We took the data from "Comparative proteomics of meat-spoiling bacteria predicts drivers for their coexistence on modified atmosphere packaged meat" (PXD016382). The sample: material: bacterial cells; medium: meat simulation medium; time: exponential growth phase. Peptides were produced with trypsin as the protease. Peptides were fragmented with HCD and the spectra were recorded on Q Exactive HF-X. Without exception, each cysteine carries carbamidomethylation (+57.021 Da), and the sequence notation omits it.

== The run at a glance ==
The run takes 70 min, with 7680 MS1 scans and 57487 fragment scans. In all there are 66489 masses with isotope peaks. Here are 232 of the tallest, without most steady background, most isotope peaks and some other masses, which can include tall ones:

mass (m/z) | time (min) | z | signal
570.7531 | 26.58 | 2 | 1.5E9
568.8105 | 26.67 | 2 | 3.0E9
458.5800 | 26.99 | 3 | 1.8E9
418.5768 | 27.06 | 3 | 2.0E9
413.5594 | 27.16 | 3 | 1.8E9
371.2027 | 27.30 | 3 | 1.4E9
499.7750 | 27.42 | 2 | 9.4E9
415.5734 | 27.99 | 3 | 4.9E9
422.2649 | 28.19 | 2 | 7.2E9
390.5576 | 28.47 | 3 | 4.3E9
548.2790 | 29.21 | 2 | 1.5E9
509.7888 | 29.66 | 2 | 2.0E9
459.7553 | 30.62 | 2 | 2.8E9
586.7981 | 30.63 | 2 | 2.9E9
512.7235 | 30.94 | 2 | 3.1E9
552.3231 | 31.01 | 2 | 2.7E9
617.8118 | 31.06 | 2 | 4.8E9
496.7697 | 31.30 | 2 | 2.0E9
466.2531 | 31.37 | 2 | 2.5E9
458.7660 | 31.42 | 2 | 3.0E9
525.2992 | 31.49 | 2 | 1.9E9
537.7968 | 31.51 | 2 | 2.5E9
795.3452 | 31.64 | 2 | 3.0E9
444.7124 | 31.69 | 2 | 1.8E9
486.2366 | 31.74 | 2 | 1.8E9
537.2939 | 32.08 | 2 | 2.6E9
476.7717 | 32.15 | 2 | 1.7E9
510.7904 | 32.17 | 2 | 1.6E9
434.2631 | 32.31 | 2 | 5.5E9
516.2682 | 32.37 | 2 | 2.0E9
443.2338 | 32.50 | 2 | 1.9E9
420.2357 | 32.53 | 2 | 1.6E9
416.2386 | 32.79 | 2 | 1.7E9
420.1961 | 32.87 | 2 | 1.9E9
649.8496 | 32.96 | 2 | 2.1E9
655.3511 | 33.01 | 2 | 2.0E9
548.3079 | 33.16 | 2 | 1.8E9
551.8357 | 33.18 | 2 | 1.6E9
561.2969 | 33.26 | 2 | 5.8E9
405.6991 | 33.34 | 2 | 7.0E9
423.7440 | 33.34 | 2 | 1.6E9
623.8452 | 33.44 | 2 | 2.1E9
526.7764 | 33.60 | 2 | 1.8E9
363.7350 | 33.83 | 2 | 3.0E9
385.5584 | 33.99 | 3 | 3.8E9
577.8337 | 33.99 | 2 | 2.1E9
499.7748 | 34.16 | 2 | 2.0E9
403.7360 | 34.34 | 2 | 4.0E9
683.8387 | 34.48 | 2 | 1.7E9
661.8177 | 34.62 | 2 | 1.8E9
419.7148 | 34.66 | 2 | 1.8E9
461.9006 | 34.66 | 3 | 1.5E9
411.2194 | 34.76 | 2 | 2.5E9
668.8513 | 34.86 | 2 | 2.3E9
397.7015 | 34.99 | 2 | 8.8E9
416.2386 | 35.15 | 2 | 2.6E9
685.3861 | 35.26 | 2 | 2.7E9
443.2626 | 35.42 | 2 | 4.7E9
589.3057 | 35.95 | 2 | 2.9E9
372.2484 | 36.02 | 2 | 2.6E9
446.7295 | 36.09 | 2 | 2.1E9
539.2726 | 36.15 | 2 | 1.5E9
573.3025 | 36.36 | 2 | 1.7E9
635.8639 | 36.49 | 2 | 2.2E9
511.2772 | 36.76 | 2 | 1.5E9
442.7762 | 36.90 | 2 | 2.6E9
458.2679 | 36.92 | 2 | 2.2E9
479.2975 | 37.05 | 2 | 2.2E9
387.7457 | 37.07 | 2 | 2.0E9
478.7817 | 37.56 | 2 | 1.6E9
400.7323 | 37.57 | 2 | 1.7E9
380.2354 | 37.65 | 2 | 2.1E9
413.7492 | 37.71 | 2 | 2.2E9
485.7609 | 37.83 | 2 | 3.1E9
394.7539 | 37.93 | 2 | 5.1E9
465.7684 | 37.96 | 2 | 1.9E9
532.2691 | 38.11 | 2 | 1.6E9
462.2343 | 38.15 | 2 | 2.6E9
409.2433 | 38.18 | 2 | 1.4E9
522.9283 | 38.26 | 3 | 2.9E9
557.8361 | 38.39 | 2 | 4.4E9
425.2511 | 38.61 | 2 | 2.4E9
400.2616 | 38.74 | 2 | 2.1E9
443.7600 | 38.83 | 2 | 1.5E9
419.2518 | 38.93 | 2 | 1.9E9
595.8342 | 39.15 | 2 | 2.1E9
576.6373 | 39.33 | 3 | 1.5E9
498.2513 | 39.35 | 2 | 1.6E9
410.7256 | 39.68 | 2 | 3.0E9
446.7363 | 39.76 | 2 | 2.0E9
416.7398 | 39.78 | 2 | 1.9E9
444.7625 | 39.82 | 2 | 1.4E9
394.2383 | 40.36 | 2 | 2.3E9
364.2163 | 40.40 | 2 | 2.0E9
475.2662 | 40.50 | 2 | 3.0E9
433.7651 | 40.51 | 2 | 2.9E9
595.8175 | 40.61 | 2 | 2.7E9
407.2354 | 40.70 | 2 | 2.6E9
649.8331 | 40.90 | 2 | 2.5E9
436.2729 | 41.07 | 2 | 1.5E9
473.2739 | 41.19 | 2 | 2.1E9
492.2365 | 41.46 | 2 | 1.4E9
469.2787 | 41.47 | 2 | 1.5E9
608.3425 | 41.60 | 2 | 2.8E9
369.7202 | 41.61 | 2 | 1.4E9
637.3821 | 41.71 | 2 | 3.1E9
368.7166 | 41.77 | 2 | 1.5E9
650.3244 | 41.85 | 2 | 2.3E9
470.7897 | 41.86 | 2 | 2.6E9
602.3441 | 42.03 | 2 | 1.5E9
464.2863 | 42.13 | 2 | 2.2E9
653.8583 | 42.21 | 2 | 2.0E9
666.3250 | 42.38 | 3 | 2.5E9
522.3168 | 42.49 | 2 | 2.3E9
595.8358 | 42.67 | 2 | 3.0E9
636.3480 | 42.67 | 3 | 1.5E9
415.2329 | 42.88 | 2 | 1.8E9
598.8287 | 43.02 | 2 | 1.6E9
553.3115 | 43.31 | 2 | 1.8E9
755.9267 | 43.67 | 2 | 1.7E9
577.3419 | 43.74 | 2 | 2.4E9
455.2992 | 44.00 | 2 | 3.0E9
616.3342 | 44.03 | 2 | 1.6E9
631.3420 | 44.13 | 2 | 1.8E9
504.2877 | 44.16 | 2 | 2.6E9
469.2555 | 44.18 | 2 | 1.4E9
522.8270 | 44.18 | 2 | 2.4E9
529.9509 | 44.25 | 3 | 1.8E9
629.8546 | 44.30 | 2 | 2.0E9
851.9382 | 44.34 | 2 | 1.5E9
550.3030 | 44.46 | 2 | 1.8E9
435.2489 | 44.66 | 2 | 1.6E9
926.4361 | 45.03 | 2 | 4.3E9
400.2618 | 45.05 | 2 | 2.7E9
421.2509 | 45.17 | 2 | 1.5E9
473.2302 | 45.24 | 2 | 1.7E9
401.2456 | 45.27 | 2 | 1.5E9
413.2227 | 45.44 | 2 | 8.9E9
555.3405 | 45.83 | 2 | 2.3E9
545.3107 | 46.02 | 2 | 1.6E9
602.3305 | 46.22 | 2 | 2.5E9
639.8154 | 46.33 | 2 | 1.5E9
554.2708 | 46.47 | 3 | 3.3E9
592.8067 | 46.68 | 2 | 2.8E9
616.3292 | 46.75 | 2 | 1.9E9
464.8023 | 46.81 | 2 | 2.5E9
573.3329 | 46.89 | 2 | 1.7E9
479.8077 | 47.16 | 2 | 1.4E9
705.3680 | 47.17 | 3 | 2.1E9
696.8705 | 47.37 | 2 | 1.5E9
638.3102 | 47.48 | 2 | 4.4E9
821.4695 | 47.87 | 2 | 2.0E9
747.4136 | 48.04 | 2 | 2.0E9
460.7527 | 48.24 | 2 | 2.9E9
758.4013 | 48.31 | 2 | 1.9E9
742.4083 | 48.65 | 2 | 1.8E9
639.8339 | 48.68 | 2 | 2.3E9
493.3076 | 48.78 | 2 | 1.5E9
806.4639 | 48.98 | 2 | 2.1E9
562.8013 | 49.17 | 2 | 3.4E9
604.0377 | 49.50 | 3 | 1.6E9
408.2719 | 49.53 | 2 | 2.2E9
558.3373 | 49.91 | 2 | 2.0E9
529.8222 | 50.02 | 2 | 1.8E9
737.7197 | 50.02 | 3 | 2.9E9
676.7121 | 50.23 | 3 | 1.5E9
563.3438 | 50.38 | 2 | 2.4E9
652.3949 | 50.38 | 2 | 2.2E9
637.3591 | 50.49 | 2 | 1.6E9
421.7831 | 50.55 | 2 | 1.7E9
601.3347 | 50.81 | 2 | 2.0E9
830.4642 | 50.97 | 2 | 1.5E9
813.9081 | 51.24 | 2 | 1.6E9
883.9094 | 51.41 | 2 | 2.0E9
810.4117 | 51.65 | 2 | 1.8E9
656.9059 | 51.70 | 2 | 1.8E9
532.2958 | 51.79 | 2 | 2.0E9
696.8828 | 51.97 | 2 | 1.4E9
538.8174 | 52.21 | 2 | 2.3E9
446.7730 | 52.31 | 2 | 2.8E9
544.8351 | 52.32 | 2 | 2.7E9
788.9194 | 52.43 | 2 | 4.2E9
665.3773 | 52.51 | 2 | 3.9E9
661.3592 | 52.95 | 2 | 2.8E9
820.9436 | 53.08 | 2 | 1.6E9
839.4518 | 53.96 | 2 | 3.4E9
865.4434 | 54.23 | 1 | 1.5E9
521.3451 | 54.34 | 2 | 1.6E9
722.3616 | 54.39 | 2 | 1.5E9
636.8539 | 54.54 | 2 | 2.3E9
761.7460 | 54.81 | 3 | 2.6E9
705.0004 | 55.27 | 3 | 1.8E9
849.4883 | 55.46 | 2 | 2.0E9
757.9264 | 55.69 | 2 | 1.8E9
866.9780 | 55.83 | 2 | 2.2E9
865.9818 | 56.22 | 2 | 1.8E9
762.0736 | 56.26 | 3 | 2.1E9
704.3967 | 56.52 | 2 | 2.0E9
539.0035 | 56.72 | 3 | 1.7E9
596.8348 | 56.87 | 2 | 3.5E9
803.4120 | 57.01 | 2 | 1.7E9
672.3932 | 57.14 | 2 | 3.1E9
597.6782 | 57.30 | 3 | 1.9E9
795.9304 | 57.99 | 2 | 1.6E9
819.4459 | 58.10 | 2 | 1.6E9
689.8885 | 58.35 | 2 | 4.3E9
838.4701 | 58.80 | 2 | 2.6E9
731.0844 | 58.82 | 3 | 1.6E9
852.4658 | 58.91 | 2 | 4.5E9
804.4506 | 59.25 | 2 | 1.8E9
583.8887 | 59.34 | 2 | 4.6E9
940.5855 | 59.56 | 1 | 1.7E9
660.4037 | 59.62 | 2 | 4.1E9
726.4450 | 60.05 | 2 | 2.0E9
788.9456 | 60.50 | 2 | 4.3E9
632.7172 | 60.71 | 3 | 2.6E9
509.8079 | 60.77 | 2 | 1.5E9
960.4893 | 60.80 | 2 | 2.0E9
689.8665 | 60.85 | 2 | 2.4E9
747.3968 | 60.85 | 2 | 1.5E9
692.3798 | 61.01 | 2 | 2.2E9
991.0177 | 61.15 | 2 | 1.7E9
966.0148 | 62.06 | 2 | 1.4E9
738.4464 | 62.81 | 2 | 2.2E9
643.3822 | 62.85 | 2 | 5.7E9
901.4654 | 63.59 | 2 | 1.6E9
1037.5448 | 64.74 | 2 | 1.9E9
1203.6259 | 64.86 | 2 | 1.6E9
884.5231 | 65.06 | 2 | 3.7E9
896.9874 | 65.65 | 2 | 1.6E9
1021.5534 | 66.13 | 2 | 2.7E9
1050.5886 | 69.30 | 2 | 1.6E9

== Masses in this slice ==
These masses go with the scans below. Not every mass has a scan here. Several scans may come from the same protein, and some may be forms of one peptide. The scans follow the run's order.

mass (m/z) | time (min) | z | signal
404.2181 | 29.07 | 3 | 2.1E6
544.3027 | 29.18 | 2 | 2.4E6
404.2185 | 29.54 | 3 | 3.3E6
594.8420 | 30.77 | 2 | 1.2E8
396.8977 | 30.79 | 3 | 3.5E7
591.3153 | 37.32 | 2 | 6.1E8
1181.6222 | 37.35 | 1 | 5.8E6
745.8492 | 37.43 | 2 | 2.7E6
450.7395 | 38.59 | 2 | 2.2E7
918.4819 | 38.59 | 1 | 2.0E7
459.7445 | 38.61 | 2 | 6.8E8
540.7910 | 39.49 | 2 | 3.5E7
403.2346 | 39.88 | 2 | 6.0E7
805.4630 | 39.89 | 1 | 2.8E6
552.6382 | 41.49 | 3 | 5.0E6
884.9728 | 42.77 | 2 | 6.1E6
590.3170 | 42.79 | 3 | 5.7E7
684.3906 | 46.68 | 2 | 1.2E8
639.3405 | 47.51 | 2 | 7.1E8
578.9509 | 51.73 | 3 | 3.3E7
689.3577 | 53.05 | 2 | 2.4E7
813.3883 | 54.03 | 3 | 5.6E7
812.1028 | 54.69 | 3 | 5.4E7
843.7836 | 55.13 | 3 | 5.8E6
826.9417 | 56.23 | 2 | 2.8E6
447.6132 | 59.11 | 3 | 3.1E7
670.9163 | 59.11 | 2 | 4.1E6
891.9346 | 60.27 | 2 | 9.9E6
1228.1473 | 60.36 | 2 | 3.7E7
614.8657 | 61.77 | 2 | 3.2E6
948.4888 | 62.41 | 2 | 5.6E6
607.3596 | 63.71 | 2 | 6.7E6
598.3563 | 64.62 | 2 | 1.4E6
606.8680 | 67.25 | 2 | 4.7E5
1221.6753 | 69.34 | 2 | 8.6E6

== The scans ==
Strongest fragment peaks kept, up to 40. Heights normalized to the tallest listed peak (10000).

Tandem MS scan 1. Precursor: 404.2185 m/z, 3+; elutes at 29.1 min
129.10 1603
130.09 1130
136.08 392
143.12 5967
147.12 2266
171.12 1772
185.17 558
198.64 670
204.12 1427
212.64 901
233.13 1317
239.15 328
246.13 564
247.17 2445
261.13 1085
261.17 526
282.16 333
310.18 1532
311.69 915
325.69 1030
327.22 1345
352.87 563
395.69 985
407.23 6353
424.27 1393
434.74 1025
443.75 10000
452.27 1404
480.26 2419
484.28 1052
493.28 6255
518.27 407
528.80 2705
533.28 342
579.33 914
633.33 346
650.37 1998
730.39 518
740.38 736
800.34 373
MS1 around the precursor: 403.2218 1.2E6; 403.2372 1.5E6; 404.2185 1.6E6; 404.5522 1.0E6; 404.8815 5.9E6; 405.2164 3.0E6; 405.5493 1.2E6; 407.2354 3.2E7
Candidate peptides: unassigned

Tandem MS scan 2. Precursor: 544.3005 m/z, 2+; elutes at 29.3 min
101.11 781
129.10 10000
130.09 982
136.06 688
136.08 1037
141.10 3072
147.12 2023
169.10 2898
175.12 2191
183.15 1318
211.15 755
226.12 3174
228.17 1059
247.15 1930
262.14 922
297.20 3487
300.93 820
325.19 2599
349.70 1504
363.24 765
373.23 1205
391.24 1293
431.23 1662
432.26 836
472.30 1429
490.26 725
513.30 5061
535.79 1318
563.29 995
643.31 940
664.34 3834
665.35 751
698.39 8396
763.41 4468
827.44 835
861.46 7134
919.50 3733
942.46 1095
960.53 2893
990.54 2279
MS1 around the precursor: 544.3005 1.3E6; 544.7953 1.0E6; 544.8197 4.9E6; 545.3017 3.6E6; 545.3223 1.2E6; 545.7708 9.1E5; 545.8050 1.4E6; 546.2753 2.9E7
Candidate peptides:
1) PAGVVTATTDR (prob. 99%)
Annotation: y1+ (175.12) | y5+ (563.29) | y6+ (664.34) | y7+ (763.41) | y9+ (919.50) | y10+ (990.54) | b2+ (169.10) | b3+ (226.12) | b4+ (325.19) | a2+ (141.10) | a4+ (297.20) | prec-NH3++ (535.79)

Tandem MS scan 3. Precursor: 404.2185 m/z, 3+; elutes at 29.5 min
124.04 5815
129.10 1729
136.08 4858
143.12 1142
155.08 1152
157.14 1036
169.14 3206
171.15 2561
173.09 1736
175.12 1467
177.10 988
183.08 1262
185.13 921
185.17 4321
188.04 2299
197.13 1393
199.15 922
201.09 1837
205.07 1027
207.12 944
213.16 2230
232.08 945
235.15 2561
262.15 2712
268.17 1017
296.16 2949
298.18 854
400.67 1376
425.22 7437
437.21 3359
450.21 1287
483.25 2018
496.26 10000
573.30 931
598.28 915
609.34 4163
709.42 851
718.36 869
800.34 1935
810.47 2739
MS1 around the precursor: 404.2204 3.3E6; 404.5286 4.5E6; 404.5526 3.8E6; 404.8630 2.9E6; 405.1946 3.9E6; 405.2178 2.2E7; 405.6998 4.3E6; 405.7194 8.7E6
Candidate peptides:
1) VLVVSDN(deam)HGNR (prob. 95%)
Annotation: y1+ (175.12) | y4+ (483.25) | y5+ (598.28) | y7+ (800.34) | y7++ (400.67) | y8++ (450.21) | b2+ (213.16) | a2+ (185.17)

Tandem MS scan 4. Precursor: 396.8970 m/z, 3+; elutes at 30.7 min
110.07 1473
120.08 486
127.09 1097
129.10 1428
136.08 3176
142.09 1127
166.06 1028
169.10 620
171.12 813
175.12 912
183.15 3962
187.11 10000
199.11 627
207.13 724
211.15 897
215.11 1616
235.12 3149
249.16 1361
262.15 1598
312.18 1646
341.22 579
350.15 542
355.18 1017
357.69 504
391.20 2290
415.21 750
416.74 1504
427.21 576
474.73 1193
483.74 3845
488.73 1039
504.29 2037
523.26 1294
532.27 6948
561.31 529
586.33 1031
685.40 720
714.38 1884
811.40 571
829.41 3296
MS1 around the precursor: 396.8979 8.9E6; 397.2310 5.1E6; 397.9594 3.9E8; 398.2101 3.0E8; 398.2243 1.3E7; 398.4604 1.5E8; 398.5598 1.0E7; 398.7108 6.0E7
Candidate peptides:
1) KLESAGVIESR (prob. 85%)
Annotation: y1+ (175.12) | y2+ (262.15) | y3+ (391.20) | y4+ (504.29) | b6+ (586.33) | b7+ (685.40) | y7-NH3+ (714.38) | y7-NH3++ (357.69)

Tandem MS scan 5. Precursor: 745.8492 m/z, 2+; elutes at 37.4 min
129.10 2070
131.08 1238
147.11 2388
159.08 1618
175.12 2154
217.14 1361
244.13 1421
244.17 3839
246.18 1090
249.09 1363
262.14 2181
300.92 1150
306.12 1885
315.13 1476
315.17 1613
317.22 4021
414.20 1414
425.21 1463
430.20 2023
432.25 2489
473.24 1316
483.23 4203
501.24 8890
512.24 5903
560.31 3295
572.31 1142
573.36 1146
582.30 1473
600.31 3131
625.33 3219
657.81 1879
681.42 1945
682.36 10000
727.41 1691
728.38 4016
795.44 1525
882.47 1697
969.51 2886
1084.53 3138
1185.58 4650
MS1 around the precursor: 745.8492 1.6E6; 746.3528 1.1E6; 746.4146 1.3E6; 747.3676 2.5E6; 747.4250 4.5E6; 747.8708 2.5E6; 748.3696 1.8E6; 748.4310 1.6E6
Candidate peptides:
1) SAM(ox)TDSSGIISYDK (prob. 99%)
Annotation: y1+ (147.11) | y2+ (262.14) | y3+ (425.21) | y4+ (512.24) | y5+ (625.33) | y7+ (795.44) | y8+ (882.47) | y9+ (969.51) | y10+ (1084.53) | y11+ (1185.58) | b2+ (159.08) | b3+ (306.12) | y1-H2O+ (129.10) | y2-H2O+ (244.13) | y12-H2O++ (657.81) | a2+ (131.08)

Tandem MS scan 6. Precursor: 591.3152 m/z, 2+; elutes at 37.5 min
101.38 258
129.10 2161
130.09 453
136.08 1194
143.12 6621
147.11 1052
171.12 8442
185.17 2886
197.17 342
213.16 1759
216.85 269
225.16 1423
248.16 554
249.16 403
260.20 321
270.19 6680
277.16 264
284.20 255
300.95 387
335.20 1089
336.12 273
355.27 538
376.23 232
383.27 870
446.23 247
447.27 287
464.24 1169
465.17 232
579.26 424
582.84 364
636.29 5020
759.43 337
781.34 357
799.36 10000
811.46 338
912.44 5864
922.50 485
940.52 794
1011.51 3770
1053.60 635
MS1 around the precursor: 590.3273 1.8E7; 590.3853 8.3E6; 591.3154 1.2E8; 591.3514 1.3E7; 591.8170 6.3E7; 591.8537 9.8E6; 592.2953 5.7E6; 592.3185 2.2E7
Candidate peptides:
1) AVVLYGDESTK (prob. 99%)
Annotation: y1+ (147.11) | y2+ (248.16) | y3+ (335.20) | y4+ (464.24) | y5+ (579.26) | y6+ (636.29) | y7+ (799.36) | y8+ (912.44) | y9+ (1011.51) | b2+ (171.12) | b3+ (270.19) | b4+ (383.27) | y1-H2O+ (129.10) | y1-NH3+ (130.09) | y4-H2O+ (446.23) | y7-H2O+ (781.34) | a2+ (143.12) | a4+ (355.27) | internal VL-CO (185.17) | internal VL (213.16) | internal LY-CO (249.16) | internal LY (277.16) | internal YGD (336.12) | internal VLY (376.23) | internal YGDE (465.17) | Y immonium (136.08)

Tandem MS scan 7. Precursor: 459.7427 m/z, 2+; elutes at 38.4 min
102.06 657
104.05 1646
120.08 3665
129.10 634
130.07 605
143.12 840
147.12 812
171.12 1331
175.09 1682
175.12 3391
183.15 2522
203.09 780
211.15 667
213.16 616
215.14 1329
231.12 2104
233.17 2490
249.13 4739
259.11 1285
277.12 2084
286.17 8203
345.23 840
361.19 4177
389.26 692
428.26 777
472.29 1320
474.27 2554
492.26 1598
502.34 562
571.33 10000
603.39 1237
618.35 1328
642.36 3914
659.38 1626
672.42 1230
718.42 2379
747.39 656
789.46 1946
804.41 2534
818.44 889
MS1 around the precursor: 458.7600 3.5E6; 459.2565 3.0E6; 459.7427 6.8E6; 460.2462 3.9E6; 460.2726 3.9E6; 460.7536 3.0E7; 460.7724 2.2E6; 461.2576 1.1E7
Candidate peptides:
1) EFAPIADR (prob. 99%)
Annotation: y1+ (175.12) | y3+ (361.19) | y4+ (474.27) | y5+ (571.33) | y5++ (286.17) | y6+ (642.36) | b2+ (277.12) | b2-H2O+ (259.11) | a1+ (102.06) | a2+ (249.13) | internal PI-CO (183.15) | internal PI (211.15) | F immonium (120.08)

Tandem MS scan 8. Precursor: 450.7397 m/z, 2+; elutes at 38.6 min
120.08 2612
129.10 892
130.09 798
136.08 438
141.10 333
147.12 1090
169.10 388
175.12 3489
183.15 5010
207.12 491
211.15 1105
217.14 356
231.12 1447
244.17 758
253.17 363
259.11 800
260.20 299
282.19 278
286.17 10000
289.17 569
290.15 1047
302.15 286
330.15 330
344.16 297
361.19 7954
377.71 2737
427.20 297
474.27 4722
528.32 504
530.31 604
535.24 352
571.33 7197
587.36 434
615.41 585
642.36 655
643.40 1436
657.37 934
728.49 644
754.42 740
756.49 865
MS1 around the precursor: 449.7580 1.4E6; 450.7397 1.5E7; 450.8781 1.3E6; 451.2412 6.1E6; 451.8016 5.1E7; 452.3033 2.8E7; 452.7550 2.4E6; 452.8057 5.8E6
Relative to scan 7, this peptide measures about 18.01 Da lighter. Shared peaks include that scan's y1+, y3+, y4+, y5+, y5++ and y6+. Shifted by that mass: scan 7's b2+ to 259.11.
Candidate peptides:
1) (pyro)-EFAPIADR (prob. 75%)
Annotation: y1+ (175.12) | y2+ (290.15) | y3+ (361.19) | y4+ (474.27) | y5+ (571.33) | y5++ (286.17) | y6+ (642.36) | b2+ (259.11) | b3+ (330.15) | b4+ (427.20) | y3-NH3+ (344.16) | a2+ (231.12) | a3+ (302.15) | internal AP-CO (141.10) | internal AP (169.10) | internal PI-CO (183.15) | internal PI (211.15) | F immonium (120.08)

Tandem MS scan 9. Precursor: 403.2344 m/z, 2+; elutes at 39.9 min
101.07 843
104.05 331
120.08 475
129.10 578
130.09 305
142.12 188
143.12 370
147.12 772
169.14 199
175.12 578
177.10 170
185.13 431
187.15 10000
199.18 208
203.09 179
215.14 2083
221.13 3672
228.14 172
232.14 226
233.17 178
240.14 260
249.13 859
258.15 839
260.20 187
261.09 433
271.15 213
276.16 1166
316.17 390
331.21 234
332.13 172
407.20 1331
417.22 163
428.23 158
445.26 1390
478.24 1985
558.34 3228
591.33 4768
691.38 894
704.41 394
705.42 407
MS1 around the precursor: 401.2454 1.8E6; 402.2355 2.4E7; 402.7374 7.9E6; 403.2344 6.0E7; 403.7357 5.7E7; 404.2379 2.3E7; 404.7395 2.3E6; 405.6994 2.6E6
Candidate peptides:
1) TLLAMEK (prob. 99%)
Annotation: y1+ (147.12) | y2+ (276.16) | y3+ (407.20) | y4+ (478.24) | y5+ (591.33) | y6+ (704.41) | b2+ (215.14) | y1-H2O+ (129.10) | y1-NH3+ (130.09) | y2-H2O+ (258.15) | a2+ (187.15) | internal LA (185.13) | internal AM (203.09) | internal ME (261.09) | internal LAM (316.17) | internal AME (332.13) | M immonium (104.05)

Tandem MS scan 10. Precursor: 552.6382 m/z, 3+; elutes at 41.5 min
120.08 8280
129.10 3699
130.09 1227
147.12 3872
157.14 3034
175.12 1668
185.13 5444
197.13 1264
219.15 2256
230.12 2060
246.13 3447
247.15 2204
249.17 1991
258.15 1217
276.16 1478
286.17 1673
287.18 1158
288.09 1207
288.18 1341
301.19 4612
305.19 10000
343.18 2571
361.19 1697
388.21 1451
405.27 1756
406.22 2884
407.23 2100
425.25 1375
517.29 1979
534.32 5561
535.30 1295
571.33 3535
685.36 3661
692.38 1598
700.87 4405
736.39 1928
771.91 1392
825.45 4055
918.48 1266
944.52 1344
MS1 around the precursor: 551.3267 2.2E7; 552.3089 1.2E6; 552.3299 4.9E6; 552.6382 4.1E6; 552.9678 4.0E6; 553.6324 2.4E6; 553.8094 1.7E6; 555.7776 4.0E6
Against scan 7, this peptide measures about 737.42 Da heavier. The peaks in common include that scan's y1+, y5+ and y5++.
Candidate peptides:
1) IAAPAGEKEFAPIADR (prob. 90%)
Annotation: y1+ (175.12) | y5+ (571.33) | y5++ (286.17) | y8+ (918.48) | y13++ (700.87) | y14++ (736.39) | y15++ (771.91) | b2+ (185.13) | a2+ (157.14) | F immonium (120.08)

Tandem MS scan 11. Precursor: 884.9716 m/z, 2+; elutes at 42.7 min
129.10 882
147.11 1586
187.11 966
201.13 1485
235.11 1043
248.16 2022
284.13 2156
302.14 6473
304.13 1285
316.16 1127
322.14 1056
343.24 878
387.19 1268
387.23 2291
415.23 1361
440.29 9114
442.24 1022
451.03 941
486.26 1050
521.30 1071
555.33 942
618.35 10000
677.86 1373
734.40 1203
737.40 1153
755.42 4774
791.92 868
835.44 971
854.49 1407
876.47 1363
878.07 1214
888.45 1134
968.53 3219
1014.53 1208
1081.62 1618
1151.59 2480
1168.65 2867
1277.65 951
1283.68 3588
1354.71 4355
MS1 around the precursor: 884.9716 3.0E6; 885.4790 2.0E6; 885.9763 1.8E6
Candidate peptides:
1) VSDIADSLNVHPSSVTK (prob. 99%)
Annotation: y1+ (147.11) | y2+ (248.16) | y5+ (521.30) | y6+ (618.35) | y7+ (755.42) | y8+ (854.49) | y9+ (968.53) | y10+ (1081.62) | y11+ (1168.65) | y12+ (1283.68) | y13+ (1354.71) | y13++ (677.86) | y14++ (734.40) | y15++ (791.92) | y16++ (835.44) | b2+ (187.11) | b3+ (302.14) | b4+ (415.23) | b5+ (486.26) | b10+ (1014.53) | b11+ (1151.59) | y1-H2O+ (129.10) | b3-H2O+ (284.13) | a4+ (387.23) | internal SL (201.13) | internal SDI (316.16)

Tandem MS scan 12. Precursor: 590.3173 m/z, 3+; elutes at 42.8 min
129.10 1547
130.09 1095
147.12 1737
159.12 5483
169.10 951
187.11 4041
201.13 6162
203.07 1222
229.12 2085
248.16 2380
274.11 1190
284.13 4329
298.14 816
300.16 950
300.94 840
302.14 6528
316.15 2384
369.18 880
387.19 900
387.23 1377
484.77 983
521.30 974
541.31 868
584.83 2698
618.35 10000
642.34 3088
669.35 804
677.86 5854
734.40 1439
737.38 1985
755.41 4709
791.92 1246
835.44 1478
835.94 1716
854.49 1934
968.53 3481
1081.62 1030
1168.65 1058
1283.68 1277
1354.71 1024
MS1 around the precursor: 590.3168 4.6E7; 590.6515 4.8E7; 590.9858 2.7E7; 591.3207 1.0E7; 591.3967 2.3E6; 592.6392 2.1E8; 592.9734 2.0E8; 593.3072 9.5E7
The same neutral mass as scan 11, at another charge and at about the same time. The peaks in common include scan 11's y10+, y11+, y12+, y13+, y13++, y14++, y15++ and y16++.
Candidate peptides:
1) VSDIADSLNVHPSSVTK (prob. 99%)
Annotation: y1+ (147.12) | y2+ (248.16) | y5+ (521.30) | y6+ (618.35) | y7+ (755.41) | y8+ (854.49) | y9+ (968.53) | y9++ (484.77) | y10+ (1081.62) | y10++ (541.31) | y11+ (1168.65) | y11++ (584.83) | y12+ (1283.68) | y12++ (642.34) | y13+ (1354.71) | y13++ (677.86) | y14++ (734.40) | y15++ (791.92) | y16++ (835.44) | b2+ (187.11) | b3+ (302.14) | y1-H2O+ (129.10) | y1-NH3+ (130.09) | y13-NH3++ (669.35) | b2-H2O+ (169.10) | b3-H2O+ (284.13) | a2+ (159.12) | internal SL (201.13) | internal SD (203.07) | internal DI (229.12) | internal ADS (274.11) | internal SDI-H2O (298.14) | internal DIA (300.16) | internal SDI (316.15) | y16++ iso1 (835.94)

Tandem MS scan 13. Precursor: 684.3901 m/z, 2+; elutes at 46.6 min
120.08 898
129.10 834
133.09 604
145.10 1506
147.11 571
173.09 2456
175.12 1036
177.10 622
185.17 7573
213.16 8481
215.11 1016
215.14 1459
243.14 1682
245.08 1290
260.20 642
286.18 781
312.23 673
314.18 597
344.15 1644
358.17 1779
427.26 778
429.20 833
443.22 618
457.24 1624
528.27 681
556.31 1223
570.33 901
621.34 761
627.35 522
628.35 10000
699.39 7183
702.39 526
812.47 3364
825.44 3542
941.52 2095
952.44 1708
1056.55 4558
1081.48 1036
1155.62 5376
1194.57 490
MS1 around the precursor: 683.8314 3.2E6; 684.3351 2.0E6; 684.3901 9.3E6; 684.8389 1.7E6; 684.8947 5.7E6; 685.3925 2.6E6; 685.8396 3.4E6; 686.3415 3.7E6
Candidate peptides:
1) IVVDELAPVQER (prob. 99%)
Annotation: y1+ (175.12) | y5+ (628.35) | y6+ (699.39) | y7+ (812.47) | y8+ (941.52) | y9+ (1056.55) | y10+ (1155.62) | b2+ (213.16) | b3+ (312.23) | b4+ (427.26) | b5+ (556.31) | a2+ (185.17) | internal VD (215.11) | internal EL-CO (215.14) | internal EL (243.14) | internal DE (245.08) | internal VVD (314.18) | internal VDE (344.15) | internal DEL (358.17) | internal VVDE (443.22) | internal VDEL (457.24)
Another precursor seems to contribute: TALEGEDFEDIK, charge 2, m/z 683.83; its peaks: y1+ (147.11) | b2+ (173.09) | y2+ (260.20) | b3+ (286.18) | y8+ (952.44) | y9+ (1081.48) | y10+ (1194.57)

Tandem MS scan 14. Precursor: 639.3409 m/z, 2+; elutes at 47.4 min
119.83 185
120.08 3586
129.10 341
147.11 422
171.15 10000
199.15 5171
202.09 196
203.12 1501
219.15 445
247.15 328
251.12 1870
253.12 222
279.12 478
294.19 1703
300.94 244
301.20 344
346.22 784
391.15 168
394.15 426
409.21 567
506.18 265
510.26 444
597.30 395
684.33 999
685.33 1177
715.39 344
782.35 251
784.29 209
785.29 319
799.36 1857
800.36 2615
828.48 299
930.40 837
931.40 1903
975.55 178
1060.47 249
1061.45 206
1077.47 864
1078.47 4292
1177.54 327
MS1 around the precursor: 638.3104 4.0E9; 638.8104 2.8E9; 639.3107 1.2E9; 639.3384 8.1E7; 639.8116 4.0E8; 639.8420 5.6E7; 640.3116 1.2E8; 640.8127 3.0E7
Candidate peptides:
1) SNTFLNAIQNR (prob. 90%)
Annotation: y6+ (715.39) | y7+ (828.48) | y8+ (975.55) | b2+ (202.09) | F immonium (120.08)

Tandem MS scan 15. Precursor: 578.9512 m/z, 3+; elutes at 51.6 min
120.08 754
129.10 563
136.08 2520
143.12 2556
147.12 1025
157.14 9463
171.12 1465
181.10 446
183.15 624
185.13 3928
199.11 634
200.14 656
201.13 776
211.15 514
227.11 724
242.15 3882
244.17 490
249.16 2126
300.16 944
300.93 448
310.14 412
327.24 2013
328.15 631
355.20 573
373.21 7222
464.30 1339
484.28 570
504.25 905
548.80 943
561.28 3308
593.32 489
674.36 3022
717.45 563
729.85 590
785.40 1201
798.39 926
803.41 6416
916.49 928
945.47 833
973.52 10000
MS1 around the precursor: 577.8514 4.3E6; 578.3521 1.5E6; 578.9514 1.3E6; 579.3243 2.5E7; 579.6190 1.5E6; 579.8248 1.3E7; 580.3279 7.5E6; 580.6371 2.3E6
Candidate peptides:
1) IYPTEWFGEVDNHK (prob. 60%)
Annotation: y1+ (147.12) | y7+ (798.39) | y12++ (729.85) | a2+ (249.16) | F immonium (120.08) | Y immonium (136.08)

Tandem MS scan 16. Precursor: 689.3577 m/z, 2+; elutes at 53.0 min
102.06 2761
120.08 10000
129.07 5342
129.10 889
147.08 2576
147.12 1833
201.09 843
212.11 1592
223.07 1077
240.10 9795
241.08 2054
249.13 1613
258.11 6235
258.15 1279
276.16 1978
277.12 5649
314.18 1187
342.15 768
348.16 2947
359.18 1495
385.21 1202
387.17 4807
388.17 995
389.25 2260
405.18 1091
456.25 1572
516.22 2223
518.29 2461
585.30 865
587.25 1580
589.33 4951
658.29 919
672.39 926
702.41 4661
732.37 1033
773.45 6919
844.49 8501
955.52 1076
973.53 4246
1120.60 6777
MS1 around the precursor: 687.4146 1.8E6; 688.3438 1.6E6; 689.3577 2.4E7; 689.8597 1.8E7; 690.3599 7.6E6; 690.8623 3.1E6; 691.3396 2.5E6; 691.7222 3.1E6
Candidate peptides:
1) EQFEAALAEIEK (prob. 99%)
Annotation: y1+ (147.12) | y2+ (276.16) | y3+ (389.25) | y4+ (518.29) | y5+ (589.33) | y6+ (702.41) | y7+ (773.45) | y8+ (844.49) | y9+ (973.53) | y10+ (1120.60) | b2+ (258.11) | b3+ (405.18) | y1-H2O+ (129.10) | y2-H2O+ (258.15) | y9-H2O+ (955.52) | b2-H2O+ (240.10) | b2-NH3+ (241.08) | b3-H2O+ (387.17) | b4-H2O+ (516.22) | b5-H2O+ (587.25) | b6-H2O+ (658.29) | a1+ (102.06) | internal EA (201.09) | internal FE-CO (249.13) | internal FE (277.12) | internal LAE (314.18) | internal FEA (348.16) | internal EAAL (385.21) | F immonium (120.08)

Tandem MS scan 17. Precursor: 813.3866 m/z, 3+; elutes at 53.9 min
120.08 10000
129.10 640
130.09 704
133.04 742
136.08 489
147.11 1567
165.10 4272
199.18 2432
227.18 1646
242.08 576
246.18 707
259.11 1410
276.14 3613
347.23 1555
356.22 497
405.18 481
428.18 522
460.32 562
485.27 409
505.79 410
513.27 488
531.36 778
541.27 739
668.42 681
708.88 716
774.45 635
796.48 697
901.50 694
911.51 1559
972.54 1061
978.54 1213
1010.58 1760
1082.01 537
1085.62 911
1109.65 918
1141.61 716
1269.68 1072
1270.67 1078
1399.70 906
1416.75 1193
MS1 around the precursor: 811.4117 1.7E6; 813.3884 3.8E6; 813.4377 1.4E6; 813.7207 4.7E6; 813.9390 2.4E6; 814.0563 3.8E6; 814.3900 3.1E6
Candidate peptides:
1) FQEDNDCIFCVVDQHAITVK (prob. 99%)
Annotation: y1+ (147.11) | y2+ (246.18) | y3+ (347.23) | y4+ (460.32) | y5+ (531.36) | y6+ (668.42) | y7+ (796.48) | y8+ (911.51) | y9+ (1010.58) | y9++ (505.79) | y10+ (1109.65) | y11+ (1269.68) | y12+ (1416.75) | y12++ (708.88) | y18++ (1082.01) | b2+ (276.14) | b3+ (405.18) | y1-H2O+ (129.10) | y1-NH3+ (130.09) | b2-NH3+ (259.11) | F immonium (120.08) | C(cam) immonium (133.04)
Another precursor seems to contribute: IIEEYGFTVDNVVK, charge 2, m/z 813.44; its peaks: b2+ (227.18) | b3+ (356.22) | b4+ (485.27) | y7+ (774.45) | y9+ (978.54) | y10+ (1141.61) | y12+ (1399.70)

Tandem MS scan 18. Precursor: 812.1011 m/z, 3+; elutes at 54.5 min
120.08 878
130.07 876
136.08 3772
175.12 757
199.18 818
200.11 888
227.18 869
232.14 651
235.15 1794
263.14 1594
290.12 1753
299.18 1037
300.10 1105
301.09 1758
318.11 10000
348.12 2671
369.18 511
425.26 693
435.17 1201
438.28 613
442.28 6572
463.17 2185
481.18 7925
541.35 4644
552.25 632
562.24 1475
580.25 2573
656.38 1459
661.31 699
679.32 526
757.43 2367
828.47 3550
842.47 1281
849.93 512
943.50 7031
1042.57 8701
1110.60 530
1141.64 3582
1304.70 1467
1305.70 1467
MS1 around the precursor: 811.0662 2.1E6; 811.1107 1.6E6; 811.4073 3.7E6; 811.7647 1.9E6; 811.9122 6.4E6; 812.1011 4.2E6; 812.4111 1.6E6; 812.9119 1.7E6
Candidate peptides: not identified

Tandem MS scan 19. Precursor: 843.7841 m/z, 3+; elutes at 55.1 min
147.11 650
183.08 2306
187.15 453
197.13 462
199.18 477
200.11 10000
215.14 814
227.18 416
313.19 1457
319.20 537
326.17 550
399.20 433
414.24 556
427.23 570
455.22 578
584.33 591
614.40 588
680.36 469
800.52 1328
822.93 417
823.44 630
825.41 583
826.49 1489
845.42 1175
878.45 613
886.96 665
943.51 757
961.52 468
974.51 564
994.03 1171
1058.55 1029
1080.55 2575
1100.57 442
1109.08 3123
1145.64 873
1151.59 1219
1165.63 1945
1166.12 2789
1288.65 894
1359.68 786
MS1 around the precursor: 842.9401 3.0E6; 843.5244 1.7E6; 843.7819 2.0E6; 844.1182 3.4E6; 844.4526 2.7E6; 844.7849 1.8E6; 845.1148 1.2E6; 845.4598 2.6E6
Candidate peptides:
1) AQITETIQTAIAHAPSAFNSQTTK (prob. 99%)
Annotation: y1+ (147.11) | y10+ (1080.55) | y11+ (1151.59) | y12+ (1288.65) | y13+ (1359.68) | y16++ (822.93) | y17++ (886.96) | y18++ (943.51) | y19++ (994.03) | y20++ (1058.55) | y21++ (1109.08) | b2+ (200.11) | b3+ (313.19) | b4+ (414.24) | y8-H2O+ (878.45) | b2-NH3+ (183.08) | b19-H2O++ (974.51) | internal IT-CO (187.15) | internal IT-H2O (197.13) | internal IT (215.14) | y16++ iso1 (823.44)

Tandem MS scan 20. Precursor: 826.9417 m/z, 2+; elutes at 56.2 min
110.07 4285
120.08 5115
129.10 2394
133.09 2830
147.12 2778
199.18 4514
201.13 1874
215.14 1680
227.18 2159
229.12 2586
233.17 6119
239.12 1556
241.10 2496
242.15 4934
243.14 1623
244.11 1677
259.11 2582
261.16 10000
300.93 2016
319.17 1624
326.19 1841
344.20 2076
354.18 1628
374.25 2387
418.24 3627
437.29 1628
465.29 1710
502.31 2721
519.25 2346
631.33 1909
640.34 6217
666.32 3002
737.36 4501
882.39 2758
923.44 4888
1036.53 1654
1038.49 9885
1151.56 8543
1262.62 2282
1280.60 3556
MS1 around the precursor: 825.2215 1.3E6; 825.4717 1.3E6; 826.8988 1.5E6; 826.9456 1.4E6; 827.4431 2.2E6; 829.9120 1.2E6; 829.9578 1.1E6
Candidate peptides:
1) FLLQIGVDEEQAYK (prob. 90%)
Annotation: y1+ (147.12) | y7+ (882.39) | y9+ (1038.49) | y10+ (1151.56) | b2+ (261.16) | b3+ (374.25) | b4+ (502.31) | y1-H2O+ (129.10) | y11-NH3+ (1262.62) | a2+ (233.17) | F immonium (120.08)
Another precursor seems to contribute: GGGSIEDLWAFNEEK, charge 2, m/z 826.40; its peaks: b4+ (259.11) | y4+ (519.25) | y5+ (666.32) | y6+ (737.36) | y7+ (923.44) | y8+ (1036.53) | y10+ (1280.60)

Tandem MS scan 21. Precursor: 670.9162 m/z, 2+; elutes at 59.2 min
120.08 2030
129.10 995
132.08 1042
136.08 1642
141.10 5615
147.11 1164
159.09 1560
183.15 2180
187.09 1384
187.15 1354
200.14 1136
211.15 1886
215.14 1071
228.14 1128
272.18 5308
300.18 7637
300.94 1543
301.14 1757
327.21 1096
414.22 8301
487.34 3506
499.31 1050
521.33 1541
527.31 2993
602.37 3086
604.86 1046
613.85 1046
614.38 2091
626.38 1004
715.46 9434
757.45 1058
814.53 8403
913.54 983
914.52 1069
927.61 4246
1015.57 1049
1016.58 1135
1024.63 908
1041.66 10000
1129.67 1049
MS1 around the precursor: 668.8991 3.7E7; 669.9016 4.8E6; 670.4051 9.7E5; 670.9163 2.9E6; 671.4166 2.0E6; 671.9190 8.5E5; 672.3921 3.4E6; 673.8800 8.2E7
Candidate peptides:
1) LWNLVLDALRK (prob. 99%)
Annotation: y1+ (147.11) | y4+ (487.34) | y5+ (602.37) | y6+ (715.46) | y7+ (814.53) | y8+ (927.61) | y9+ (1041.66) | y9++ (521.33) | y10++ (614.38) | b2+ (300.18) | b3+ (414.22) | b4+ (527.31) | b5+ (626.38) | y1-H2O+ (129.10) | y9-NH3+ (1024.63) | a2+ (272.18) | a4+ (499.31) | internal NL-CO (200.14) | internal NL (228.14) | internal WN (301.14) | internal NLV (327.21) | W immonium (159.09)

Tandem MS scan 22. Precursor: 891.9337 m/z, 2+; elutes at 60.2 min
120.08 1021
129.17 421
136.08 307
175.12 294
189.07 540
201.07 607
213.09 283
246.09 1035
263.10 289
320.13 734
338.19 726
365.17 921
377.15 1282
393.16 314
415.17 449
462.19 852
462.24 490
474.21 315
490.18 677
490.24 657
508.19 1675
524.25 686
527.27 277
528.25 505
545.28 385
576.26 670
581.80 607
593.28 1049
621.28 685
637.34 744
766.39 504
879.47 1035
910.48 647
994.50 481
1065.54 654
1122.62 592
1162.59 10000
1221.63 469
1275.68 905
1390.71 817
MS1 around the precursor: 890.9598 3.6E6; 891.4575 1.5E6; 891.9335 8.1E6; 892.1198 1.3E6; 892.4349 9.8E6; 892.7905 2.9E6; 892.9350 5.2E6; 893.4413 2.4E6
Candidate peptides:
1) MGGFDLPADLELGEYR (prob. 99%)
Annotation: y1+ (175.12) | y2+ (338.19) | y4+ (524.25) | y5+ (637.34) | y6+ (766.39) | y7+ (879.47) | y8+ (994.50) | y9+ (1065.54) | y10+ (1162.59) | y10++ (581.80) | y11+ (1275.68) | y12+ (1390.71) | b2+ (189.07) | b3+ (246.09) | b4+ (393.16) | b5+ (508.19) | b6+ (621.28) | b5-H2O+ (490.18) | a4+ (365.17) | a6+ (593.28) | internal GFD (320.13) | internal GGFD (377.15) | F immonium (120.08) | Y immonium (136.08)

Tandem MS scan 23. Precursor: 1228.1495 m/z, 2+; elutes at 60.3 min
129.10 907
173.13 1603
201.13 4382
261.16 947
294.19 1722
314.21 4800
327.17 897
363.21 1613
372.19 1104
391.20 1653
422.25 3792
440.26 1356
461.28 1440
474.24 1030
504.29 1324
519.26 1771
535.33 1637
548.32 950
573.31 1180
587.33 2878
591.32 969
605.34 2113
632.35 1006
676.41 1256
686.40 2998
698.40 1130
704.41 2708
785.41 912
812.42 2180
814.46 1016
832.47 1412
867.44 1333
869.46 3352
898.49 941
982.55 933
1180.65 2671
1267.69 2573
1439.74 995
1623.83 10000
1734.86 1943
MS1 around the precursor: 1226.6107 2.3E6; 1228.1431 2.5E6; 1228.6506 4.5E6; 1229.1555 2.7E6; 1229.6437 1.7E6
Candidate peptides:
1) TVIFSGVQPSGDSPTLGNYLGAFK (prob. 99%)
Annotation: y2+ (294.19) | y4+ (422.25) | y5+ (535.33) | y6+ (698.40) | y8+ (869.46) | y9+ (982.55) | y11+ (1180.65) | y12+ (1267.69) | y14+ (1439.74) | y16+ (1623.83) | y16++ (812.42) | b2+ (201.13) | b3+ (314.21) | b4+ (461.28) | b5+ (548.32) | b6+ (605.34) | b7+ (704.41) | b8+ (832.47) | y1-H2O+ (129.10) | y17-NH3+ (1734.86) | y17-H2O++ (867.44) | b6-H2O+ (587.33) | b7-H2O+ (686.40) | b8-H2O+ (814.46) | a2+ (173.13) | a7+ (676.41) | internal IF (261.16) | internal SGVQ (372.19) | internal NYL (391.20)

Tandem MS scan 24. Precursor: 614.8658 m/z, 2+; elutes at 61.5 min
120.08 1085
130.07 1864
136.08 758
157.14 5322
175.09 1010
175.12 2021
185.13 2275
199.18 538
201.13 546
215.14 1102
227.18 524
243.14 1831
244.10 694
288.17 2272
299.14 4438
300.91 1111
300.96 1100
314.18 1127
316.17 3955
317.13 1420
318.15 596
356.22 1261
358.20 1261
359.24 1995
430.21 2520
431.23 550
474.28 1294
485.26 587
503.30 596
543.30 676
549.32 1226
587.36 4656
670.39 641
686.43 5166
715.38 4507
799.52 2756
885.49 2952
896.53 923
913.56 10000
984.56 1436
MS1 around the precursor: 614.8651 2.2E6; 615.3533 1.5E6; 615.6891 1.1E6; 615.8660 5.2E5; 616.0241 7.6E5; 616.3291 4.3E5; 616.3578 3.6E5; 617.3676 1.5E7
Candidate peptides:
1) LW(ox)NLVLDALR (prob. 75%)
Annotation: y1+ (175.12) | y3+ (359.24) | y4+ (474.28) | y5+ (587.36) | y6+ (686.43) | y7+ (799.52) | y8+ (913.56) | b2+ (316.17) | b3+ (430.21) | b4+ (543.30) | y8-NH3+ (896.53) | y9-H2O++ (549.32) | a2+ (288.17) | internal AL-CO (157.14) | internal AL (185.13) | internal W(ox)N (317.13)

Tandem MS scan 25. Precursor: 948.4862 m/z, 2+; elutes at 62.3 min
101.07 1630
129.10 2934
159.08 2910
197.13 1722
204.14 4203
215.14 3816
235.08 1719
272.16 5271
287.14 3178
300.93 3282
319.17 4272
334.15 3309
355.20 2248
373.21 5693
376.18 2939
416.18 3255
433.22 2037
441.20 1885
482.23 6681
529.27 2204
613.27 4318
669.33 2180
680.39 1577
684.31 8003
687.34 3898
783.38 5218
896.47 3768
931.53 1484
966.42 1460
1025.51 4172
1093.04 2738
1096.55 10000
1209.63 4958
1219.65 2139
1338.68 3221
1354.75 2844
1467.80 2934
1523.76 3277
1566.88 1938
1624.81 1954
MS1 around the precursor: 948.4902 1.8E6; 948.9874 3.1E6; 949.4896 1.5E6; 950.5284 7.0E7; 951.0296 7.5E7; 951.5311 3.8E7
Candidate peptides:
1) SAITGQEIAEIVAMYDGK (prob. 99%)
Annotation: y2+ (204.14) | y3+ (319.17) | y4+ (482.23) | y5+ (613.27) | y6+ (684.31) | y7+ (783.38) | y8+ (896.47) | y9+ (1025.51) | y10+ (1096.55) | y11+ (1209.63) | y12+ (1338.68) | y14+ (1523.76) | y15+ (1624.81) | b2+ (159.08) | b3+ (272.16) | b4+ (373.21) | b7+ (687.34) | y1-H2O+ (129.10) | b4-H2O+ (355.20) | b7-H2O+ (669.33) | internal IT-H2O (197.13) | internal IT (215.14) | internal TGQ (287.14) | internal TGQE (416.18) | Q immonium (101.07)

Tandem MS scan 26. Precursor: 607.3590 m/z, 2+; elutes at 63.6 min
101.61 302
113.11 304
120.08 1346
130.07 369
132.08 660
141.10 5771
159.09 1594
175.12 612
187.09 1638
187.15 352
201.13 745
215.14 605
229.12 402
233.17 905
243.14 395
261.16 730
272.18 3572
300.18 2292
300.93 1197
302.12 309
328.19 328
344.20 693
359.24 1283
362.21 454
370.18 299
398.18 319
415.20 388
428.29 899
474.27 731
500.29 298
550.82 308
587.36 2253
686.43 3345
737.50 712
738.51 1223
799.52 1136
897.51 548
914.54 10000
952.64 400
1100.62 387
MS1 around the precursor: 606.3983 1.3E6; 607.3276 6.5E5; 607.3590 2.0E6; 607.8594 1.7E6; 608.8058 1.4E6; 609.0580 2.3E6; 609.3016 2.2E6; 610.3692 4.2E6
Relative to scan 21, this peptide measures about 127.11 Da lighter. Recurring here: that scan's b2+. Moved by the same mass, divided by the ion's charge: that scan's y9+ to 914.54 (y8+ here), y10++ to 550.82 (y9++ here).
Candidate peptides:
1) LWN(deam)LVLDALR (prob. 99%)
Annotation: y1+ (175.12) | y3+ (359.24) | y4+ (474.27) | y5+ (587.36) | y6+ (686.43) | y7+ (799.52) | y8+ (914.54) | y9+ (1100.62) | y9++ (550.82) | b2+ (300.18) | b3+ (415.20) | y8-NH3+ (897.51) | b3-NH3+ (398.18) | a2+ (272.18) | internal N(deam)L-CO (201.13) | internal N(deam)L (229.12) | internal WN(deam) (302.12) | internal N(deam)LV (328.19) | W immonium (159.09)

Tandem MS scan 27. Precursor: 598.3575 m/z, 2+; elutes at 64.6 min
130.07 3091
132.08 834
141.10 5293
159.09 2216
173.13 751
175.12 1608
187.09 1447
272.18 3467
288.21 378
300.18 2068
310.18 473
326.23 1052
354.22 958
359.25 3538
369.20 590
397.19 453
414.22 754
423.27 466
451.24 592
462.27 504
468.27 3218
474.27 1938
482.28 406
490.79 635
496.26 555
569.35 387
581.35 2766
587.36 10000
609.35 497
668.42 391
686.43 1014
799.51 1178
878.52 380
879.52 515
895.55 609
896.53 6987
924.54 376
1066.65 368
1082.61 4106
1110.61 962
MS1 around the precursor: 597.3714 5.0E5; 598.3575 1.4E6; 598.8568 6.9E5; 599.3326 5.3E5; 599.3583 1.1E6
Relative to scan 26, the neutral mass is about 18.00 Da lighter. Shared peaks include scan 26's b2+, y1+, y3+, y4+, y5+, y6+ and y7+. Shifted by that mass: scan 26's b3+ to 397.19, y8+ to 896.53, y9+ to 1082.61.
Candidate peptides:
1) LWN(-nh3)LVLDALR (prob. 75%)
Annotation: y1+ (175.12) | y2+ (288.21) | y3+ (359.25) | y4+ (474.27) | y5+ (587.36) | y6+ (686.43) | y7+ (799.51) | y8+ (896.53) | y9+ (1082.61) | b2+ (300.18) | b3+ (397.19) | b5+ (609.35) | y5-H2O+ (569.35) | y6-H2O+ (668.42) | y8-H2O+ (878.52) | a2+ (272.18) | a3+ (369.20) | a5+ (581.35) | internal N(-nh3)LV (310.18) | internal N(-nh3)LVL (423.27) | internal WN(-nh3)LV (496.26) | W immonium (159.09)

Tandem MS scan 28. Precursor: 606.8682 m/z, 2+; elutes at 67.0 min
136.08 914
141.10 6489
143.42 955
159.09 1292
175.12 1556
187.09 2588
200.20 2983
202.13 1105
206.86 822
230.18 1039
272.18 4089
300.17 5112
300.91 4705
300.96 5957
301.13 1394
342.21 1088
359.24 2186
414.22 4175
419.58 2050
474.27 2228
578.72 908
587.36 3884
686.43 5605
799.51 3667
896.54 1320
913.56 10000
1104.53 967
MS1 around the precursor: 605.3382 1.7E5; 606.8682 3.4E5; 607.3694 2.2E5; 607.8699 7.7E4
Relative to scan 26, this peptide measures about 0.98 Da lighter. Recurring here: scan 26's b2+, y1+, y3+, y4+, y5+, y6+ and y7+. Shifted by that mass: scan 26's b3+ to 414.22, y8+ to 913.56.
Candidate peptides:
1) LWNLVLDALR (prob. 99%)
Annotation: y1+ (175.12) | y3+ (359.24) | y4+ (474.27) | y5+ (587.36) | y6+ (686.43) | y7+ (799.51) | y8+ (913.56) | b2+ (300.17) | b3+ (414.22) | y3-NH3+ (342.21) | y8-NH3+ (896.54) | a2+ (272.18) | internal WN (301.13) | W immonium (159.09)

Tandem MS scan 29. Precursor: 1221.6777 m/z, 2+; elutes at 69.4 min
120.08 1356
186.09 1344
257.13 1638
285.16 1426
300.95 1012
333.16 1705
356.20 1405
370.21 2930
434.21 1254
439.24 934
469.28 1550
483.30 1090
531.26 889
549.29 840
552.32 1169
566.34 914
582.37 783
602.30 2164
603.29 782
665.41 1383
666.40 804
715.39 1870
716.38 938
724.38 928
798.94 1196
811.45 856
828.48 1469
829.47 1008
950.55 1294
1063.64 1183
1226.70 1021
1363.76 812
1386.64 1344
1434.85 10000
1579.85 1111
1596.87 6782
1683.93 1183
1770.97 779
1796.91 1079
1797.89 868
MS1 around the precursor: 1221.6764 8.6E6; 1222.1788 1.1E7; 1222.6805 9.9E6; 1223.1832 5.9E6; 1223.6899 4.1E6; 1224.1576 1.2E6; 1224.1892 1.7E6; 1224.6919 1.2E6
Candidate peptides:
1) VNAALLTYPPLMVADILLYHTN (prob. 60%)
Annotation: y14+ (1596.87) | y14++ (798.94) | b3+ (285.16) | b4+ (356.20) | b5+ (469.28) | b6+ (582.37) | y14-NH3+ (1579.85) | b7-H2O+ (665.41) | b8-H2O+ (828.48) | internal NAA (257.13) | internal NAAL (370.21)

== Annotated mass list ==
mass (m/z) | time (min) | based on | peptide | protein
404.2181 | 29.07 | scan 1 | unknown | -
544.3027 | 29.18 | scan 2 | PAGVVTATTDR | Pseudouridine synthase (A0A1D2L4C4)
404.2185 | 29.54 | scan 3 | VLVVSDN(deam)HGNR | ysnB
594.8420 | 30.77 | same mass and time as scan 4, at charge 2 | KLESAGVIESR | codY
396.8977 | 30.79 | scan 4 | KLESAGVIESR | codY
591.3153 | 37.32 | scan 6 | AVVLYGDESTK | Nitroreductase domain-containing protein (A0A1D2LTW5)
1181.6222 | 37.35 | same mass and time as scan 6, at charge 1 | AVVLYGDESTK | Nitroreductase domain-containing protein (A0A1D2LTW5)
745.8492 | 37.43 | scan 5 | SAM(ox)TDSSGIISYDK | trpS
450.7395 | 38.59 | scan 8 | (pyro)-EFAPIADR (uncertain) | Nitroreductase domain-containing protein (A0A1D2LTW5), if the peptide is right
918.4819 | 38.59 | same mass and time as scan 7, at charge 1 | EFAPIADR | Nitroreductase domain-containing protein (A0A1D2LTW5)
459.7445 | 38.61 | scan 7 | EFAPIADR | Nitroreductase domain-containing protein (A0A1D2LTW5)
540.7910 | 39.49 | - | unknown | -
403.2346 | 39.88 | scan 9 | TLLAMEK | trpS
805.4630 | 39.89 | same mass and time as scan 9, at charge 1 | TLLAMEK | trpS
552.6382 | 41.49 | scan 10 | IAAPAGEKEFAPIADR | Nitroreductase domain-containing protein (A0A1D2LTW5)
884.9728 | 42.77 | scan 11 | VSDIADSLNVHPSSVTK | mntR
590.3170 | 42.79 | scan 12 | VSDIADSLNVHPSSVTK | mntR
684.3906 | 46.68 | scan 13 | IVVDELAPVQER | trpS
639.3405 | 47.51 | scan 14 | SNTFLNAIQNR | Nitroreductase domain-containing protein (A0A1D2LTW5)
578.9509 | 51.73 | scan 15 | IYPTEWFGEVDNHK (uncertain) | ysnB, if the peptide is right
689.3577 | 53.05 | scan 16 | EQFEAALAEIEK | rnmV
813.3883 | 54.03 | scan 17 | FQEDNDCIFCVVDQHAITVK | trpS
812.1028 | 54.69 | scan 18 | unknown | -
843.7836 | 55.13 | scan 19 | AQITETIQTAIAHAPSAFNSQTTK | Nitroreductase domain-containing protein (A0A1D2LTW5)
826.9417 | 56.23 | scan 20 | FLLQIGVDEEQAYK | mntR
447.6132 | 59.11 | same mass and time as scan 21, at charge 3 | LWNLVLDALRK | Nitroreductase domain-containing protein (A0A1D2LTW5)
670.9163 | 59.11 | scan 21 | LWNLVLDALRK | Nitroreductase domain-containing protein (A0A1D2LTW5)
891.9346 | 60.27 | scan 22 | MGGFDLPADLELGEYR | Pseudouridine synthase (A0A1D2L4C4)
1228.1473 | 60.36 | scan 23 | TVIFSGVQPSGDSPTLGNYLGAFK | trpS
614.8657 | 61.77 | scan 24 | LW(ox)NLVLDALR (uncertain) | Nitroreductase domain-containing protein (A0A1D2LTW5), if the peptide is right
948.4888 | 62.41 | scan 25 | SAITGQEIAEIVAMYDGK | trpS
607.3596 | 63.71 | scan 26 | LWN(deam)LVLDALR | Nitroreductase domain-containing protein (A0A1D2LTW5)
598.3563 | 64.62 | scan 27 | LWN(-nh3)LVLDALR (uncertain) | Nitroreductase domain-containing protein (A0A1D2LTW5), if the peptide is right
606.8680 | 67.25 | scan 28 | LWNLVLDALR | Nitroreductase domain-containing protein (A0A1D2LTW5)
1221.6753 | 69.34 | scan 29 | VNAALLTYPPLMVADILLYHTN (uncertain) | trpS, if the peptide is right

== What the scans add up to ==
- Scans 2 and 22: 2 peptides of Pseudouridine synthase (BTBSAS_80008, A0A1D2L4C4). These scans cover residues 69-79 and 210-225 of its 238 residues.
- Scans 5, 9, 13, 17, 23 and 25: 6 peptides of Tryptophan--tRNA ligase (trpS, A0A1D2LWH5). These scans cover residues 2-25, 30-49, 220-233, 247-264, 276-287 and 315-321 of its 328 residues. Scan 29 may belong here too.
- Scans 6, 7, 10, 14, 19, 21, 26 and 28: 7 peptides of Nitroreductase domain-containing protein (CNY62_02820, A0A1D2LTW5). These scans cover residues 2-12, 27-72 and 179-194 of its 200 residues. Scans 8, 24 and 27 may belong here too.
- Scans 11, 12 and 20: 2 peptides of Manganese transport regulator (mntR, A0A1D2LA14). These scans cover residues 25-41 and 83-96 of its 136 residues.